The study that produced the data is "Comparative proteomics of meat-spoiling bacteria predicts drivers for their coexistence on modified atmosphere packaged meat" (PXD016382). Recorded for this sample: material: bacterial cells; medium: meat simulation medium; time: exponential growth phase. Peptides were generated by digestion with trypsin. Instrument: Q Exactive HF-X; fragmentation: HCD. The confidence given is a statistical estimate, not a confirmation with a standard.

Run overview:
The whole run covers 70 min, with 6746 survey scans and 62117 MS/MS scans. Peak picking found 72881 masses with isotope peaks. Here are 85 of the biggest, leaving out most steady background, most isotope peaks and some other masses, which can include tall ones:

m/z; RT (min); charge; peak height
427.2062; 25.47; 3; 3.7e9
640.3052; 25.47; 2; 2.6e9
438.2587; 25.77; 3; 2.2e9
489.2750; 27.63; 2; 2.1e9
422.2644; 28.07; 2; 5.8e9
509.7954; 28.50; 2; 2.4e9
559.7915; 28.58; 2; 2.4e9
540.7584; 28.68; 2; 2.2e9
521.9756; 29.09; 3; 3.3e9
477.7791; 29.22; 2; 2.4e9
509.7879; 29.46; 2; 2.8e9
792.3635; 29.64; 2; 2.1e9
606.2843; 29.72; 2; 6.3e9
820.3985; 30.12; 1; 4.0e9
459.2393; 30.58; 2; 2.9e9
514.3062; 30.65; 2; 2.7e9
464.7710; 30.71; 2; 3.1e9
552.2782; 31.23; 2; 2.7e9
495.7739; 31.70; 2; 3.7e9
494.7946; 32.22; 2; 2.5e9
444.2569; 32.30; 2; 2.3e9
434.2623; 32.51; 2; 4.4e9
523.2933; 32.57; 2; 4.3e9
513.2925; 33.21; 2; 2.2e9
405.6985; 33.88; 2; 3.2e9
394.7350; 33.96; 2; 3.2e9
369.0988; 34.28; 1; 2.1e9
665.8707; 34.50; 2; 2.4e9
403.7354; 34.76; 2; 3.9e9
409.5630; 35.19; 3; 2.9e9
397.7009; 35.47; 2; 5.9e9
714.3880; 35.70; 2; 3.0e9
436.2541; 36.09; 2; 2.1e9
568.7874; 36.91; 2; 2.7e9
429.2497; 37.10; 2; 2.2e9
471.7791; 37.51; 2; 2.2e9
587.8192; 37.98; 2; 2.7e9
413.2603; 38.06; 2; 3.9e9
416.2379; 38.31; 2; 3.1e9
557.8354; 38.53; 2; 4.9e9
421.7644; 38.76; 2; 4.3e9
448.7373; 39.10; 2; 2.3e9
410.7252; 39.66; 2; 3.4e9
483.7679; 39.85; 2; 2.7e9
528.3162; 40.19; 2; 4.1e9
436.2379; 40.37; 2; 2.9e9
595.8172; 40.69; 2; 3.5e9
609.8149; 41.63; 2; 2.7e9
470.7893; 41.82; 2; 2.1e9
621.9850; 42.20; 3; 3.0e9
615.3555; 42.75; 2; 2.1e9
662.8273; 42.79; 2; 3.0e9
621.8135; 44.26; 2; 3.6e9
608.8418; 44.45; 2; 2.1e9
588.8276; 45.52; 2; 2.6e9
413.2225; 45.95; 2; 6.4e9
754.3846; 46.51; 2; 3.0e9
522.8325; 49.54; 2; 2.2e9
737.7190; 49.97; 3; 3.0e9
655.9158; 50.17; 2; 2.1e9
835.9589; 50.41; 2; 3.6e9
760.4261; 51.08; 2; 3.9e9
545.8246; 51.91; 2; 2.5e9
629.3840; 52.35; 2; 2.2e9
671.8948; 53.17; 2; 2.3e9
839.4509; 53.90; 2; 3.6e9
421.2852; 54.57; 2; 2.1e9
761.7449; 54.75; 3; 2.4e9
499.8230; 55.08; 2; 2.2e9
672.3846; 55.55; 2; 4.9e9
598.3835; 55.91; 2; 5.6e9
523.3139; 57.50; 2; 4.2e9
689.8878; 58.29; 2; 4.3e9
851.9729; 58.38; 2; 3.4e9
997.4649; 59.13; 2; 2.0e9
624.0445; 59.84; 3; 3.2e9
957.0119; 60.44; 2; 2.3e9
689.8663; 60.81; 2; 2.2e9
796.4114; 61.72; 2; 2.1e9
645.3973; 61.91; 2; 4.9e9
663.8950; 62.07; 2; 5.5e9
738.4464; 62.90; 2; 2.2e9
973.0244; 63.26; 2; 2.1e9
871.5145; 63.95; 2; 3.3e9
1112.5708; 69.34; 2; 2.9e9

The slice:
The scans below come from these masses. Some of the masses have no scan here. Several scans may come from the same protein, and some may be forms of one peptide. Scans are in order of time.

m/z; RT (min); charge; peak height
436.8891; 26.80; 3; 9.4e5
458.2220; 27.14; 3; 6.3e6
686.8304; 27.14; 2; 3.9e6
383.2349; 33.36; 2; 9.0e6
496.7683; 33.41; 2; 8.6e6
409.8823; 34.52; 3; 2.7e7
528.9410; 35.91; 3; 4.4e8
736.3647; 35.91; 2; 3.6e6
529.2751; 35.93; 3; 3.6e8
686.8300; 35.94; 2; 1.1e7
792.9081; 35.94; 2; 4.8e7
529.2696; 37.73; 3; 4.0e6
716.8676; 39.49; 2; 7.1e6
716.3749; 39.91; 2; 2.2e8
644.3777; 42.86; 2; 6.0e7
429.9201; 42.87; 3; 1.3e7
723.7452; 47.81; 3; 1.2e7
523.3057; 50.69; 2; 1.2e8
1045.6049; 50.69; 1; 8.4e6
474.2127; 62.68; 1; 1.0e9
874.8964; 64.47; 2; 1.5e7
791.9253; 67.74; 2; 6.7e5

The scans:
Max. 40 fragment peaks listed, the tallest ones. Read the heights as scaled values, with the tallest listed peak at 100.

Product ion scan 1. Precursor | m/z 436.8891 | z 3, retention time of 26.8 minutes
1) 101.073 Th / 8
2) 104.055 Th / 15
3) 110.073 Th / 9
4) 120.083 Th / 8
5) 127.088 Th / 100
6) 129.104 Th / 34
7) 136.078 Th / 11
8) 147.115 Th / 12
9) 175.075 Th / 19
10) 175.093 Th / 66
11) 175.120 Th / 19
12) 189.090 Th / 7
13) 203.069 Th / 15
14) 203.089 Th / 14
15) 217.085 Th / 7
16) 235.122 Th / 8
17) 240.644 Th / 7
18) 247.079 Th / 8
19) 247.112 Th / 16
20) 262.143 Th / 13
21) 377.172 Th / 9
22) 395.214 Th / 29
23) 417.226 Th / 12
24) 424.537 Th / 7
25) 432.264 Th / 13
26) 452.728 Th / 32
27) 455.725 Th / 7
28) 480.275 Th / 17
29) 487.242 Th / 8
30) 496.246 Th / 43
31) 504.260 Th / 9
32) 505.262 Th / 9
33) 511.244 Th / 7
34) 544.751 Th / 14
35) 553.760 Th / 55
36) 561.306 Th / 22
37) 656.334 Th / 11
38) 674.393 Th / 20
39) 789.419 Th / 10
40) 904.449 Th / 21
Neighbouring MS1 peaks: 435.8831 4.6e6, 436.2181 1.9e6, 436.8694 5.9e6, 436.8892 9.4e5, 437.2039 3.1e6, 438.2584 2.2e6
Potential peptides:
#1 IKAEEM[Oxidation]TIDDK (90%)
Source protein: Segregation and condensation protein A (scpA, A0A2R8A0G0)
Assignments:
ion	m/z
immonium M	104.055
y1	147.115
y3++	189.090
y2	262.143
y3	377.172

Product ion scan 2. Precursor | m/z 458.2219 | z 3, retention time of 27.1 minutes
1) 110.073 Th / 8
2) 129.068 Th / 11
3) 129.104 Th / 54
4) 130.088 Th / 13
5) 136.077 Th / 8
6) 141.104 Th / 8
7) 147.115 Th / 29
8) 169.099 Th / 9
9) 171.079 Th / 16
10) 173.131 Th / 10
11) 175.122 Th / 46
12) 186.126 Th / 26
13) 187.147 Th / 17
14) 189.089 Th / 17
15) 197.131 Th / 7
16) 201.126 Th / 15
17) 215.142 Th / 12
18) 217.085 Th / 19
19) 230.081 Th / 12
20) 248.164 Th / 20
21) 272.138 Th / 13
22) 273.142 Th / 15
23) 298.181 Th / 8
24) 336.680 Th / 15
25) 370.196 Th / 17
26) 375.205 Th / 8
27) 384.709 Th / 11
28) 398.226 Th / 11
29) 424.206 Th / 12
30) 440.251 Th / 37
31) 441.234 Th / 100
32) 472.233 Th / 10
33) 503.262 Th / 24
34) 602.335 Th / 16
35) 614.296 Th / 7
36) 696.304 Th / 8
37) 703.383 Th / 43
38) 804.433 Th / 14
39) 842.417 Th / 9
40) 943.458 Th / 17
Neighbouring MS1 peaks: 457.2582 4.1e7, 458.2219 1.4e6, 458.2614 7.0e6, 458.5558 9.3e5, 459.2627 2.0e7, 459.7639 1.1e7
Potential peptides:
#1 TDNVTDINHDTK (99%)
Source protein: NADH:ubiquinone reductase (non-electrogenic) (CKN69_03465, A0A2R7ZTK3)
Assignments:
ion	m/z
immonium H	110.073
y1-H2O	129.104
y1-NH3	130.088
y1	147.115
a2	189.089
b2	217.085
y2	248.164
y8++	472.233
y5	614.296
y7	842.417
y8	943.458

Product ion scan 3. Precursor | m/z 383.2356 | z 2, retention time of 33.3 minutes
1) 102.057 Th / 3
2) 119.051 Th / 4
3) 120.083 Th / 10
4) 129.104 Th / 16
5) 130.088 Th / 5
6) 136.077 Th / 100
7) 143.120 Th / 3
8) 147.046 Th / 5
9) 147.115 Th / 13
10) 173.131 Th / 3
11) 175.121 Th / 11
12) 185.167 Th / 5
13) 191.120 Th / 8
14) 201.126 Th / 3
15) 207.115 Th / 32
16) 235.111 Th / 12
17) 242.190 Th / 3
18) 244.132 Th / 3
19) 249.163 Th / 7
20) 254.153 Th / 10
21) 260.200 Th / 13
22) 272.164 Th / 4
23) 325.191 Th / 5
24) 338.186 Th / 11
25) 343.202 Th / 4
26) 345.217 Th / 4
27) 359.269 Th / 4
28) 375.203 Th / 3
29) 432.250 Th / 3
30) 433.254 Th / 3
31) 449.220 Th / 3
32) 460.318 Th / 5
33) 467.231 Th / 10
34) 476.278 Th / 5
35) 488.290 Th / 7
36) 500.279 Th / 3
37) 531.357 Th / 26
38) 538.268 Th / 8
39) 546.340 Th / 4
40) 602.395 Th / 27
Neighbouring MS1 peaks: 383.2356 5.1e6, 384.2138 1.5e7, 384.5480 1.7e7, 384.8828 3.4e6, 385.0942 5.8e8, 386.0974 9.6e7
Potential peptides:
#1 YAATVLK (99%)
Source protein: Segregation and condensation protein A (scpA, A0A2R8A0G0)
Assignments:
ion	m/z
y1-H2O	129.104
y1-NH3	130.088
immonium Y	136.077
y1	147.115
internal TV-CO	173.131
internal TV	201.126
a2	207.115
b2	235.111
y2-H2O	242.190
internal AAT	244.132
internal ATV-H2O	254.153
y2	260.200
internal ATV	272.164
internal AATV	343.202
y3	359.269
y4	460.318
y5	531.357
y6	602.395

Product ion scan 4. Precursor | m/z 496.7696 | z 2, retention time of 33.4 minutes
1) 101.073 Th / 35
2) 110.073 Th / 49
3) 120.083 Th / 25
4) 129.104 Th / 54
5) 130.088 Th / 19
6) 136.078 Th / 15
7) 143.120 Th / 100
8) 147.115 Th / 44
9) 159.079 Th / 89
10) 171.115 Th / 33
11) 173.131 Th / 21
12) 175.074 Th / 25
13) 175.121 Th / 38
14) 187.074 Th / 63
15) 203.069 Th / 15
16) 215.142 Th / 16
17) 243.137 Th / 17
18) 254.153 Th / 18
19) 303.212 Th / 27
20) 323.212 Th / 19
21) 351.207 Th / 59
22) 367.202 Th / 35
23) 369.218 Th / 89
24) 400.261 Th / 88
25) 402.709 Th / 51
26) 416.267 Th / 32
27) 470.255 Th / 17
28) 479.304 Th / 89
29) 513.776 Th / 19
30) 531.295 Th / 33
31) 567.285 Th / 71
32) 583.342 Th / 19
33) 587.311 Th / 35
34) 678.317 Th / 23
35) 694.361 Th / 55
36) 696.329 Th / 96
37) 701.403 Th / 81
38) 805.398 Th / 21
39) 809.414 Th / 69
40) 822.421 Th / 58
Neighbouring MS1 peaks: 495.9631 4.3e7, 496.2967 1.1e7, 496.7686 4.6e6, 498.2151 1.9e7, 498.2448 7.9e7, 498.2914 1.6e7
Potential peptides:
#1 AVQYDLQR (99%)
Source protein: NADH:ubiquinone reductase (non-electrogenic) (CKN69_03465, A0A2R7ZTK3)
Assignments:
ion	m/z
immonium Q	101.073
immonium Y	136.078
a2	143.120
b2	171.115
y1	175.121
y6-H2O++	402.709
y3	416.267
y4	531.295
y5	694.361
y6-NH3	805.398
y6	822.421

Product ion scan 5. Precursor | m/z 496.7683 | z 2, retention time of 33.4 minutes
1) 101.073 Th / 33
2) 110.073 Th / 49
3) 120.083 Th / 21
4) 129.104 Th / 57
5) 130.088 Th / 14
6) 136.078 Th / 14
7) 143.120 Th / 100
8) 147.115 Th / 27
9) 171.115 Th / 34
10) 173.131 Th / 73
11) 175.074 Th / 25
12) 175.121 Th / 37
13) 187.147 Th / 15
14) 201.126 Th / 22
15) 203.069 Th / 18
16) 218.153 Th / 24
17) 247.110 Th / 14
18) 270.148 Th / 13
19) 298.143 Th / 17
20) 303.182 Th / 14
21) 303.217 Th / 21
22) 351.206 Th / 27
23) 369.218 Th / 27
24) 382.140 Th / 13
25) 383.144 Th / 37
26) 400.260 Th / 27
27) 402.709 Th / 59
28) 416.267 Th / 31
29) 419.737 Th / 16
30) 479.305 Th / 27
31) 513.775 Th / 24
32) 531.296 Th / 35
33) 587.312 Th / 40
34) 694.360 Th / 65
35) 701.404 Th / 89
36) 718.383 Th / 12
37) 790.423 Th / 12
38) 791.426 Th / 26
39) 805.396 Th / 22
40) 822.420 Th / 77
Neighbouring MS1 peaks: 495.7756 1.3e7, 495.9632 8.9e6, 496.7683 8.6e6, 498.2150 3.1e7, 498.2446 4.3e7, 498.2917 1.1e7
Same precursor as scan 4 and at about the same time. Shared peaks include that scan's b2, y1, y3, y4, y5 and y6.
Potential peptides:
#1 AVQYDLQR (99%)
Source protein: NADH:ubiquinone reductase (non-electrogenic) (CKN69_03465, A0A2R7ZTK3)
Assignments:
ion	m/z
immonium Q	101.073
immonium Y	136.078
a2	143.120
b2	171.115
y1	175.121
y2	303.182
y6-H2O++	402.709
y3	416.267
y4	531.296
y5	694.360
y6-NH3	805.396
y6	822.420

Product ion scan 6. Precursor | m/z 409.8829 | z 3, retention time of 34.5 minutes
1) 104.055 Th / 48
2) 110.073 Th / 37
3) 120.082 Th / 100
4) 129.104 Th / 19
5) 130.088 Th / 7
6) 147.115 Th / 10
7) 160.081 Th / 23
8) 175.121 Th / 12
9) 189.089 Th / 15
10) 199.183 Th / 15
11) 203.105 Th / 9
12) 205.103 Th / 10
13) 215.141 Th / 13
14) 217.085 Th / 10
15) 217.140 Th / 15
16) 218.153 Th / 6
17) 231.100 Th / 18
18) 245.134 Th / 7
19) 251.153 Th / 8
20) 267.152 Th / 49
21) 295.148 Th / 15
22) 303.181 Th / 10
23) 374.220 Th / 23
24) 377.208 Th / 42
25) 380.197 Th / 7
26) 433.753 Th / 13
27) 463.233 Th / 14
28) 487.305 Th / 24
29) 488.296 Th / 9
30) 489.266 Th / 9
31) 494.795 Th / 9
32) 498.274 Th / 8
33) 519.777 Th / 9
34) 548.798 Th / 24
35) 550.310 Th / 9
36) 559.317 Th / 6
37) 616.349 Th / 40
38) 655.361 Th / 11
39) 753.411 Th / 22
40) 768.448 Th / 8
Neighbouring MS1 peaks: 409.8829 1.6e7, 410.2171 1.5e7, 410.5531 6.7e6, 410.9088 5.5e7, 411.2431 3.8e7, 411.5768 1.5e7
Potential peptides:
#1 MTELHEIAGAR (99%)
Source protein: NADH:ubiquinone reductase (non-electrogenic) (CKN69_03465, A0A2R7ZTK3)
Assignments:
ion	m/z
immonium M	104.055
immonium H	110.073
y1	175.121
internal TE-CO	203.105
a2	205.103
internal TE	231.100
internal LH	251.153
y3	303.181
y4	374.220
y7++	377.208
internal ELH	380.197
y8++	433.753
b8++	463.233
y5	487.305
y9-H2O++	489.266
y9++	498.274
y10++	548.798
y6	616.349
y7	753.411

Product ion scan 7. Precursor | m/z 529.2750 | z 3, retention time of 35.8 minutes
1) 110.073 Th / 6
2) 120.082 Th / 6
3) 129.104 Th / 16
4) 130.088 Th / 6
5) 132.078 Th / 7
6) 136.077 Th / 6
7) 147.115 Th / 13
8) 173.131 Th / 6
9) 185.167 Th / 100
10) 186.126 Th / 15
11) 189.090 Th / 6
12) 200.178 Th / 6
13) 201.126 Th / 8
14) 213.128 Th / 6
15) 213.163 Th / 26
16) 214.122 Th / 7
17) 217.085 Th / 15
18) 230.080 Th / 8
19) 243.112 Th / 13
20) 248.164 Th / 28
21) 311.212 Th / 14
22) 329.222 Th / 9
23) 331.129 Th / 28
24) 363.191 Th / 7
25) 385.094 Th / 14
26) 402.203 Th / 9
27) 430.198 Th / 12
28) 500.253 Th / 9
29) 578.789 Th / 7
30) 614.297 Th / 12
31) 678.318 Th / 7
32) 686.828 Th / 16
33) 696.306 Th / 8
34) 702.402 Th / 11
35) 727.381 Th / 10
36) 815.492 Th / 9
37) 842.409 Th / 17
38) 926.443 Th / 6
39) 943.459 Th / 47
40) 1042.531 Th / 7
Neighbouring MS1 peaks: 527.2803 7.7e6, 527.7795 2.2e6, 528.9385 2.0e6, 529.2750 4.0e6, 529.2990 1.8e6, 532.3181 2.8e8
Potential peptides:
#1 LVTDNVTDINHDTK selected as M+1 (99%)
Source protein: NADH:ubiquinone reductase (non-electrogenic) (CKN69_03465, A0A2R7ZTK3)
Assignments:
ion	m/z
immonium H	110.073
y1-H2O	129.104
y1-NH3	130.088
y1	147.115
internal VT-CO	173.131
a2	185.167
internal NV-CO	186.126
internal TD-CO	189.090
internal VT	201.126
b2	213.163
internal NV	214.122
internal TD	217.085
internal DN	230.080
y2	248.164
internal TDN	331.129
y3	363.191
internal VTDN	430.198
y4	500.253
y10++	578.789
y5	614.297
y12-NH3++	678.318
y12++	686.828
y6	727.381
y7	842.409
y8	943.459
y9	1042.531

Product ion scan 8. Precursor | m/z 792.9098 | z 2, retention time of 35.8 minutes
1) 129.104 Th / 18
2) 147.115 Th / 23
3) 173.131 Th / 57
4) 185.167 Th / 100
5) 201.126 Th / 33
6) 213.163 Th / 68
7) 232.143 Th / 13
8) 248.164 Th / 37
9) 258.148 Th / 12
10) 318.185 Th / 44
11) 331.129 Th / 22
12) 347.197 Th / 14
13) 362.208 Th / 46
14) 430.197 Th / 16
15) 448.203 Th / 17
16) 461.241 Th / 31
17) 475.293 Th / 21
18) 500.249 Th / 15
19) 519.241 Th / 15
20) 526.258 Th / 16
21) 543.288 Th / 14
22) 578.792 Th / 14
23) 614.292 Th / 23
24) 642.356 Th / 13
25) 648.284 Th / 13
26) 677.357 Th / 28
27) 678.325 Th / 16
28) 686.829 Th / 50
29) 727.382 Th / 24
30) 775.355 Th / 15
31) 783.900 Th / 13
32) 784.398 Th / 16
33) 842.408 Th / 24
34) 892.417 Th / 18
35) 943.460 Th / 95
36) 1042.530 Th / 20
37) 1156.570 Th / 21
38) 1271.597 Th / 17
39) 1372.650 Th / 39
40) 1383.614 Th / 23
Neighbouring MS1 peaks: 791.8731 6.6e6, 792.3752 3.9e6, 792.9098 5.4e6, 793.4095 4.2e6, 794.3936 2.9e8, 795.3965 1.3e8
Relative to scan 2, this peptide measures about 212.16 Da heavier. Recurring here: that scan's y1, y2, y5, y7 and y8.
Potential peptides:
#1 LVTDNVTDINHDTK (99%)
Source protein: NADH:ubiquinone reductase (non-electrogenic) (CKN69_03465, A0A2R7ZTK3)
Assignments:
ion	m/z
y1-H2O	129.104
y1	147.115
internal VT-CO	173.131
a2	185.167
internal VT	201.126
b2	213.163
y2	248.164
internal TDN	331.129
internal VTDN	430.197
y4	500.249
b5-NH3	526.258
b5	543.288
y10++	578.792
y5	614.292
b6	642.356
y12++	686.829
y6	727.382
prec-H2O++	783.900
prec-NH3++	784.398
y7	842.408
y8	943.460
y9	1042.530
y10	1156.570
y11	1271.597
y12	1372.650

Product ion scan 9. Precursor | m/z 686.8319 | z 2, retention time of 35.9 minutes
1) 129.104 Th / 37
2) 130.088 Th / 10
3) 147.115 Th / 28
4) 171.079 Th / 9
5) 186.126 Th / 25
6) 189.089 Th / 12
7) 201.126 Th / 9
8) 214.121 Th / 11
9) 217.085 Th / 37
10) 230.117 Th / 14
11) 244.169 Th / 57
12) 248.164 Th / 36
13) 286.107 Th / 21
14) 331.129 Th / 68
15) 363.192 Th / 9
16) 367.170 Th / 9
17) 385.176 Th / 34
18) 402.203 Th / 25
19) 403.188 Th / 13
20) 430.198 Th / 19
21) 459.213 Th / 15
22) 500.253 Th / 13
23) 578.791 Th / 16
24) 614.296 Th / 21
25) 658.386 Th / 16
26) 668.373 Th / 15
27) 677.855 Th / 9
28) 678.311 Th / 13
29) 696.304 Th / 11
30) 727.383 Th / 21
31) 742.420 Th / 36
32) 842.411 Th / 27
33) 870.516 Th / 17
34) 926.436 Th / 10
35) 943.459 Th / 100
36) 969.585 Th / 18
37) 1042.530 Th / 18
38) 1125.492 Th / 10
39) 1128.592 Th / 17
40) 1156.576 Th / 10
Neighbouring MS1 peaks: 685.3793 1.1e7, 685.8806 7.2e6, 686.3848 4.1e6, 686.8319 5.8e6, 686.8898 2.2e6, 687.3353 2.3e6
Same neutral mass as scan 2, at another charge, but 9 min later. Recurring here: scan 2's b2, y1, y2, y5, y7 and y8.
Potential peptides:
#1 TDNVTDINHDTK (99%)
Source protein: NADH:ubiquinone reductase (non-electrogenic) (CKN69_03465, A0A2R7ZTK3)
Assignments:
ion	m/z
y1-H2O	129.104
y1-NH3	130.088
y1	147.115
internal NV-CO	186.126
a2	189.089
internal VT	201.126
internal NV	214.121
b2	217.085
y2	248.164
b3	331.129
y3	363.192
a4	402.203
b4	430.198
y4	500.253
y10++	578.791
y5	614.296
prec-NH3++	678.311
y6	727.383
y7	842.411
y8-NH3	926.436
y8	943.459
y9	1042.530
b10	1125.492
y10	1156.576

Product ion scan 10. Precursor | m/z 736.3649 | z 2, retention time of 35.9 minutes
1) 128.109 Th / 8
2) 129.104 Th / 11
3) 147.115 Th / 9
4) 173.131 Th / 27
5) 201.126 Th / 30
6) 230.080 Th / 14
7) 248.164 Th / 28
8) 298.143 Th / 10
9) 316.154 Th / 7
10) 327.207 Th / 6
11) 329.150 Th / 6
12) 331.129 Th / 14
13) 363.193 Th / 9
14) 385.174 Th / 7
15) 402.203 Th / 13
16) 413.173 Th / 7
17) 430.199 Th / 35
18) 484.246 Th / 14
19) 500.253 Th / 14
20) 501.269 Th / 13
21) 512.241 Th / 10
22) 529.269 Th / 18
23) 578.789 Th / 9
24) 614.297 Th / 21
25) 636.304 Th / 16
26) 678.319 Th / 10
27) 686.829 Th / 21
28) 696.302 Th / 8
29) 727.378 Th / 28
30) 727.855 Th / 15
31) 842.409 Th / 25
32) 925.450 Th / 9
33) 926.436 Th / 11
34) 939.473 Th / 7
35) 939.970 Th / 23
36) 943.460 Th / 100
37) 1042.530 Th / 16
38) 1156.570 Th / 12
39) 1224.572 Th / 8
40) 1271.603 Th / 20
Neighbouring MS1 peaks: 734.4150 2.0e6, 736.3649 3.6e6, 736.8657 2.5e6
Compared with scan 9, the neutral mass is about 99.07 Da heavier. The two peak together, so the shorter may have broken off the longer in the ion source. Shared peaks include that scan's y4, y5, y6, y7, y8, y9, y10 and y10++. Moved by the same mass: that scan's b2 to 316.154 (b3 here), b3 to 430.199 (b4 here), b4 to 529.269 (b5 here), b10 to 1224.572 (b11 here).
Potential peptides:
#1 VTDNVTDINHDTK (99%)
Source protein: NADH:ubiquinone reductase (non-electrogenic) (CKN69_03465, A0A2R7ZTK3)
Assignments:
ion	m/z
y1-H2O	129.104
y1	147.115
a2	173.131
b2	201.126
internal DN	230.080
y2	248.164
b3-H2O	298.143
b3	316.154
internal DNV	329.150
internal TDN	331.129
y3	363.193
a4	402.203
b4-NH3	413.173
b4	430.199
y4	500.253
b5-NH3	512.241
b5	529.269
y10++	578.789
y5	614.297
y11++	636.304
y12-NH3++	678.319
y12++	686.829
y6	727.378
prec-NH3++	727.855
y7	842.409
y8-H2O	925.450
y8-NH3	926.436
y8	943.460
y9	1042.530
y10	1156.570
b11	1224.572
y11	1271.603

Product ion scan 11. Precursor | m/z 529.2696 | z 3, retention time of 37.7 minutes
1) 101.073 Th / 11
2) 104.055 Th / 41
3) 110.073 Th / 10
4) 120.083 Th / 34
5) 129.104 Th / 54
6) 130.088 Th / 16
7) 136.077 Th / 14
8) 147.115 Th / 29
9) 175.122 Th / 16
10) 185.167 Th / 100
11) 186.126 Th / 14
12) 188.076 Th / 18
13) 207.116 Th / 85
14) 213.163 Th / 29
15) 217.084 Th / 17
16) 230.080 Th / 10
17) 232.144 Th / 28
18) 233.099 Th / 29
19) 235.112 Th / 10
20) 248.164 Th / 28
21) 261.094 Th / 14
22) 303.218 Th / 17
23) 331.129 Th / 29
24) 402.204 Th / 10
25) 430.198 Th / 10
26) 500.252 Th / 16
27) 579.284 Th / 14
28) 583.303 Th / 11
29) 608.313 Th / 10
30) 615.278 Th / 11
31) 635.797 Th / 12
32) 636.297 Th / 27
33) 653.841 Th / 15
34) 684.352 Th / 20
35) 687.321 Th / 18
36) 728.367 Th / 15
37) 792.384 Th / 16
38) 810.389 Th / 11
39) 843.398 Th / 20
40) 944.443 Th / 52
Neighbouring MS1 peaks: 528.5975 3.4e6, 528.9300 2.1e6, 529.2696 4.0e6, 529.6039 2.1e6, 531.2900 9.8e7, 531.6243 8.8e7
Relative to scan 8, the neutral mass is about 0.98 Da heavier. Recurring here: scan 8's b2, y1, y2 and y4. Shifted by that mass, divided by the ion's charge: scan 8's y5 to 615.278, y6 to 728.367, y7 to 843.398, y8 to 944.443, y10++ to 579.284.
Potential peptides:
#1 LVTDNVTDIN[Deamidated]HDTK (99%)
Source protein: NADH:ubiquinone reductase (non-electrogenic) (CKN69_03465, A0A2R7ZTK3)
Assignments:
ion	m/z
immonium H	110.073
y1-H2O	129.104
y1-NH3	130.088
y1	147.115
a2	185.167
b2	213.163
y2	248.164
internal TDN	331.129
internal VTDN	430.198
y4	500.252
y10++	579.284
y5	615.278
y12++	687.321
y6	728.367
y7	843.398
y8	944.443

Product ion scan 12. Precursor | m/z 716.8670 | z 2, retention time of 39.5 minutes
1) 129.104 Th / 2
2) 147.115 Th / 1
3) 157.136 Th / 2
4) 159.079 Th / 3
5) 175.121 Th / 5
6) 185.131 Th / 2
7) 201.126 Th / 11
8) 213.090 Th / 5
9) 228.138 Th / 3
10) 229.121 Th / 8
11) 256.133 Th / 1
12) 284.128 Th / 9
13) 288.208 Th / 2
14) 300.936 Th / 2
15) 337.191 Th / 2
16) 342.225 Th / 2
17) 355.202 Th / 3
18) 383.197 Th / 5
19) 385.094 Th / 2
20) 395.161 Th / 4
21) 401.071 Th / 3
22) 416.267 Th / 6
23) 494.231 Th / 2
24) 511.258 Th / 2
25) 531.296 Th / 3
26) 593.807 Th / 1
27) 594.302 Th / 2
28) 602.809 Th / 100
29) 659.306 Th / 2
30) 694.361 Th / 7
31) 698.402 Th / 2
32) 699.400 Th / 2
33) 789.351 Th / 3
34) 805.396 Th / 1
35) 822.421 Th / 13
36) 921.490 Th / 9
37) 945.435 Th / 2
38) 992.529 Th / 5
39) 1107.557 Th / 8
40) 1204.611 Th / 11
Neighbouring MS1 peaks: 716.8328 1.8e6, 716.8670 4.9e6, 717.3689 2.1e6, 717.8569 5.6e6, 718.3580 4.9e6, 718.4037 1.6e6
Against scan 4, the neutral mass is about 440.19 Da heavier. The peaks in common include that scan's y1, y3, y4, y5 and y6.
Potential peptides:
#1 VEPN[Deamidated]AVQYDLQR (99%)
Source protein: NADH:ubiquinone reductase (non-electrogenic) (CKN69_03465, A0A2R7ZTK3)
Assignments:
ion	m/z
y1	175.121
a2	201.126
internal PN[Deamidated]	213.090
internal VQ	228.138
b2	229.121
internal PN[Deamidated]A	284.128
internal PN[Deamidated]AV	383.197
y3	416.267
b5-H2O	494.231
internal PN[Deamidated]AVQ	511.258
y4	531.296
y10-H2O++	593.807
y10-NH3++	594.302
y10++	602.809
y5	694.361
y6-NH3	805.396
y6	822.421
y7	921.490
y8	992.529
y9	1107.557
y10	1204.611

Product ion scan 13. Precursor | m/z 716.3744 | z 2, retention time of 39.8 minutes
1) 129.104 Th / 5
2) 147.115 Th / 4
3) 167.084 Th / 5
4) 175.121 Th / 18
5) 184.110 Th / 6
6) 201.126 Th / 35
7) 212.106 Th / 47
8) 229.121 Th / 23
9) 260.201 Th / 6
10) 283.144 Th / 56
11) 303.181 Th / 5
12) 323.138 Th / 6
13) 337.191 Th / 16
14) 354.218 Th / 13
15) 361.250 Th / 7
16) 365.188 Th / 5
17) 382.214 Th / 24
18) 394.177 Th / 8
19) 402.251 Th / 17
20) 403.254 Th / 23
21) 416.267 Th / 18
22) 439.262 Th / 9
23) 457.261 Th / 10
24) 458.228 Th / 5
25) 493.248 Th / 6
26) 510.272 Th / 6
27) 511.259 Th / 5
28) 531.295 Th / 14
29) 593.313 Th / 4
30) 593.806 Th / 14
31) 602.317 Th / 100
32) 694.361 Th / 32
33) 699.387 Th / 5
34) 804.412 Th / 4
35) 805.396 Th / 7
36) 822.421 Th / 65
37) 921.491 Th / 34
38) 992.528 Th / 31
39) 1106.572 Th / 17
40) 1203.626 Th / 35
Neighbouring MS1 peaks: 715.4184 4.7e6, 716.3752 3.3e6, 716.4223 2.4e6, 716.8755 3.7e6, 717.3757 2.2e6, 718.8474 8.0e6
Against scan 12, the neutral mass is about 0.99 Da lighter. Recurring here: that scan's b2, y1, y3, y4, y5, y6, y7 and y8. Shifted by that mass, divided by the ion's charge: that scan's y9 to 1106.572, y10 to 1203.626, y10++ to 602.317.
Potential peptides:
#1 VEPNAVQYDLQR (99%)
Source protein: NADH:ubiquinone reductase (non-electrogenic) (CKN69_03465, A0A2R7ZTK3)
Assignments:
ion	m/z
y1	175.121
internal PN-CO	184.110
a2	201.126
internal PN	212.106
b2	229.121
internal PNA	283.144
y2	303.181
internal PNAV	382.214
y3	416.267
b5-H2O	493.248
internal PNAVQ	510.272
b5	511.259
y4	531.295
y10-H2O++	593.313
y10-NH3++	593.806
y10++	602.317
y5	694.361
y6-H2O	804.412
y6-NH3	805.396
y6	822.421
y7	921.491
y8	992.528
y9	1106.572
y10	1203.626

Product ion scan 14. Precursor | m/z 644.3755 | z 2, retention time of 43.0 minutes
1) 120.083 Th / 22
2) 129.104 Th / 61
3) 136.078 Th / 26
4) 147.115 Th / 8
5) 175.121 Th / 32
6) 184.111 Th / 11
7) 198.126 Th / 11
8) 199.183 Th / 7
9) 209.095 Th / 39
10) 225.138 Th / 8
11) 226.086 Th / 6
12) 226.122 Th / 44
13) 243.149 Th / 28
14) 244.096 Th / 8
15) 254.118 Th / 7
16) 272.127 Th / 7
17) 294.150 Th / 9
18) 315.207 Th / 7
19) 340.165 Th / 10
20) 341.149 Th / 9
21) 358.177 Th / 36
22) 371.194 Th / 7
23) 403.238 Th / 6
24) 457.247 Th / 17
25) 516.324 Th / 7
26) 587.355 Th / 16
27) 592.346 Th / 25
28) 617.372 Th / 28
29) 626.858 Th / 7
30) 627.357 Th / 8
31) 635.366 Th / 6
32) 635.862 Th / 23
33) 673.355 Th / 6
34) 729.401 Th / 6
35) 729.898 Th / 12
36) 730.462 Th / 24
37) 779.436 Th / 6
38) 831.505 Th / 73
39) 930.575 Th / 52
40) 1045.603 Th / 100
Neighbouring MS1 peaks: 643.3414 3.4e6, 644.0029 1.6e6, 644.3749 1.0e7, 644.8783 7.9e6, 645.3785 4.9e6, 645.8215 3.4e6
Potential peptides:
#1 NKDVTITLIDR (99%)
Source protein: NADH:ubiquinone reductase (non-electrogenic) (CKN69_03465, A0A2R7ZTK3)
Assignments:
ion	m/z
y1	175.121
b2-H2O	225.138
b2-NH3	226.122
b2	243.149
b3-H2O	340.165
b3-NH3	341.149
b3	358.177
y3	403.238
b4	457.247
y4	516.324
y10++	587.355
y5	617.372
prec-H2O++	635.366
prec-NH3++	635.862
y6	730.462
y7	831.505
y8	930.575
y9	1045.603

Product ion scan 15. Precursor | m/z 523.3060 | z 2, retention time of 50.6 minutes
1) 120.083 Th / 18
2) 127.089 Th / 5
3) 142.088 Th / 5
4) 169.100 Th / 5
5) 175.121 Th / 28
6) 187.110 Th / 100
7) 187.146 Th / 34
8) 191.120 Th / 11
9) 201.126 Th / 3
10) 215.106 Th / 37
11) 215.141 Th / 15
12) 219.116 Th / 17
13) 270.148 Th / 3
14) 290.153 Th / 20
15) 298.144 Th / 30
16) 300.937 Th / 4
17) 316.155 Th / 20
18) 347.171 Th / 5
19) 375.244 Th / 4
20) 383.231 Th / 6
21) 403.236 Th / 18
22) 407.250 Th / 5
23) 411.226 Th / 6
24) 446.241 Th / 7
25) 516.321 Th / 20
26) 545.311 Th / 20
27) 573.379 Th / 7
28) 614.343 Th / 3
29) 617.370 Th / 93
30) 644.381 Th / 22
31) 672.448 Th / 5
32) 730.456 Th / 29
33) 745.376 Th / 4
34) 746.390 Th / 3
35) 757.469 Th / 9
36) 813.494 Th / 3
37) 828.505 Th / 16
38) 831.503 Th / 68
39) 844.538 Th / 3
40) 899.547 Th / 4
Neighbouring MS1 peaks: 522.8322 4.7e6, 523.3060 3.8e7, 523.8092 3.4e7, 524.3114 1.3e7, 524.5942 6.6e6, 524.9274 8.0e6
Compared with scan 14, this peptide measures about 242.14 Da lighter. The peaks in common include that scan's y1, y3, y4, y5, y6 and y7. Shifted by that mass: that scan's b4 to 215.106 (b2 here).
Potential peptides:
#1 DVTITLIDR (99%)
Source protein: NADH:ubiquinone reductase (non-electrogenic) (CKN69_03465, A0A2R7ZTK3)
Assignments:
ion	m/z
y1	175.121
a2	187.110
internal TI-CO	187.146
internal VT	201.126
b2	215.106
internal TI	215.141
y2	290.153
b3-H2O	298.144
b3	316.155
y3	403.236
y7-H2O++	407.250
b4-H2O	411.226
y4	516.321
y5	617.370
y6	730.456
y7-H2O	813.494
y7	831.503
Likely co-fragmented peptide: FAALVVVGDR/2 at m/z 523.81, with b2 219.116, y3 347.171, y4 446.241, y5 545.311, y6 644.381, b8 757.469, y8 828.505, y9 899.547

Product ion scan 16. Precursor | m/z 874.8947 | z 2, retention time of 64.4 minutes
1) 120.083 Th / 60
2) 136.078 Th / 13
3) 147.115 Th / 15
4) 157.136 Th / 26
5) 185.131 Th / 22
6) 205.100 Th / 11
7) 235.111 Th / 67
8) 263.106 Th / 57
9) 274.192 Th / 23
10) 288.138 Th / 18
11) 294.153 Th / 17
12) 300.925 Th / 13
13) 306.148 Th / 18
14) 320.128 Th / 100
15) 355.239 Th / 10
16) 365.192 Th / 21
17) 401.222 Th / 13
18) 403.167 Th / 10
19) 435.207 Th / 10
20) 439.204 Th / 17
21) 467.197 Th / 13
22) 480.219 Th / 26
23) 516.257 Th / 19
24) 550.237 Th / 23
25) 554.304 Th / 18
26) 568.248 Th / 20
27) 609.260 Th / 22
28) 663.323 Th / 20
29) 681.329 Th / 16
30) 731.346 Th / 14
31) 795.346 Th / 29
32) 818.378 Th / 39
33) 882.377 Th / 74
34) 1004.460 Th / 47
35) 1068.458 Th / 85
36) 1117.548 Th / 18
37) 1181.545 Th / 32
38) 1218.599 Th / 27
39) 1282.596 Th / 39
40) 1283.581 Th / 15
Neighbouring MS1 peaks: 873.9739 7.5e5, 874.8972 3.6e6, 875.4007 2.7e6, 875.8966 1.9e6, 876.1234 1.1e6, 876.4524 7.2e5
Potential peptides:
#1 DFGFTLWSWEDAM[Oxidation]K (99%)
Source protein: NADH:ubiquinone reductase (non-electrogenic) (CKN69_03465, A0A2R7ZTK3)
Assignments:
ion	m/z
immonium F	120.083
y1	147.115
internal FG	205.100
a2	235.111
b2	263.106
internal GFT-H2O	288.138
y2	294.153
internal GFT	306.148
b3	320.128
y3	365.192
internal TLW	401.222
internal SWE	403.167
a4	439.204
b4	467.197
y4	480.219
b5-H2O	550.237
b5	568.248
y5	609.260
b6-H2O	663.323
b6	681.329
y6-CH4SO	731.346
y6	795.346
y7-CH4SO	818.378
y7	882.377
y8-CH4SO	1004.460
y8	1068.458
y9-CH4SO	1117.548
y9	1181.545
y10-CH4SO	1218.599
y10	1282.596

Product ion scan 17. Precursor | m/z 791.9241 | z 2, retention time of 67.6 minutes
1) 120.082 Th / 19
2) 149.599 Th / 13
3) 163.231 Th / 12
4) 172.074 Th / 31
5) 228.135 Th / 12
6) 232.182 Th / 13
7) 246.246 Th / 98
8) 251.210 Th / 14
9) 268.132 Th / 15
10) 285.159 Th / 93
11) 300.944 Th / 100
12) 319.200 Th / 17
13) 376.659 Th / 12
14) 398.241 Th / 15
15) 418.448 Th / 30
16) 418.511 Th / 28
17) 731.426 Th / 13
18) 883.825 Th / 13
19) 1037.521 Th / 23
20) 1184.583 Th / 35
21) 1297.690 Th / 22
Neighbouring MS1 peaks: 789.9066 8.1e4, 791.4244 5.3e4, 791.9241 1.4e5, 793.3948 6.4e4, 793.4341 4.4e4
Potential peptides:
#1 NGLLFEDLFDVATK selected as M+1 (90%)
Source protein: Segregation and condensation protein A (scpA, A0A2R8A0G0)
Assignments:
ion	m/z
immonium F	120.082
b2	172.074
b3-NH3	268.132
b3	285.159
y3	319.200
b4	398.241
y9	1037.521
y10	1184.583
y11	1297.690

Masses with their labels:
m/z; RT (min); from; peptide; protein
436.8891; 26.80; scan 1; IKAEEM[Oxidation]TIDDK; scpA
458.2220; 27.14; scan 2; TDNVTDINHDTK; NADH:ubiquinone reductase (non-electrogenic) (A0A2R7ZTK3)
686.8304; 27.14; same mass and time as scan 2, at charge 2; TDNVTDINHDTK; NADH:ubiquinone reductase (non-electrogenic) (A0A2R7ZTK3)
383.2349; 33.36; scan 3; YAATVLK; scpA
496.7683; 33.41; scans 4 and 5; AVQYDLQR; NADH:ubiquinone reductase (non-electrogenic) (A0A2R7ZTK3)
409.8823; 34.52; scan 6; MTELHEIAGAR; NADH:ubiquinone reductase (non-electrogenic) (A0A2R7ZTK3)
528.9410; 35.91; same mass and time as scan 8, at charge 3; LVTDNVTDINHDTK; NADH:ubiquinone reductase (non-electrogenic) (A0A2R7ZTK3)
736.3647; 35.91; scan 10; VTDNVTDINHDTK; NADH:ubiquinone reductase (non-electrogenic) (A0A2R7ZTK3)
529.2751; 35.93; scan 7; LVTDNVTDINHDTK selected as M+1; NADH:ubiquinone reductase (non-electrogenic) (A0A2R7ZTK3)
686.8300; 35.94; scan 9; TDNVTDINHDTK; NADH:ubiquinone reductase (non-electrogenic) (A0A2R7ZTK3)
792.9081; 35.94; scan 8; LVTDNVTDINHDTK; NADH:ubiquinone reductase (non-electrogenic) (A0A2R7ZTK3)
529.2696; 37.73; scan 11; LVTDNVTDIN[Deamidated]HDTK; NADH:ubiquinone reductase (non-electrogenic) (A0A2R7ZTK3)
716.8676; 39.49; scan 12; VEPN[Deamidated]AVQYDLQR; NADH:ubiquinone reductase (non-electrogenic) (A0A2R7ZTK3)
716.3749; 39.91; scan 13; VEPNAVQYDLQR; NADH:ubiquinone reductase (non-electrogenic) (A0A2R7ZTK3)
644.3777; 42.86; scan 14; NKDVTITLIDR; NADH:ubiquinone reductase (non-electrogenic) (A0A2R7ZTK3)
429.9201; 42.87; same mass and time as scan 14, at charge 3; NKDVTITLIDR; NADH:ubiquinone reductase (non-electrogenic) (A0A2R7ZTK3)
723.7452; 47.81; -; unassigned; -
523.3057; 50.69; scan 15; DVTITLIDR; NADH:ubiquinone reductase (non-electrogenic) (A0A2R7ZTK3)
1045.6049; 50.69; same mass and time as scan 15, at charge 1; DVTITLIDR; NADH:ubiquinone reductase (non-electrogenic) (A0A2R7ZTK3)
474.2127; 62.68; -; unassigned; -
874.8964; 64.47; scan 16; DFGFTLWSWEDAM[Oxidation]K; NADH:ubiquinone reductase (non-electrogenic) (A0A2R7ZTK3)
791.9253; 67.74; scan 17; NGLLFEDLFDVATK selected as M+1; scpA

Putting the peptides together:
- Scans 1, 3 and 17: 3 peptides of Segregation and condensation protein A (scpA, A0A2R8A0G0). These scans cover residues 112-118, 175-185 and 200-213 of its 260 residues.
- Scans 2, 4, 5, 6, 7, 8, 9, 10, 11, 12, 13, 14, 15 and 16: 9 peptides of NADH:ubiquinone reductase (non-electrogenic) (CKN69_03465, A0A2R7ZTK3). These scans cover residues 29-39, 46-68, 78-91 and 123-136 of its 623 residues.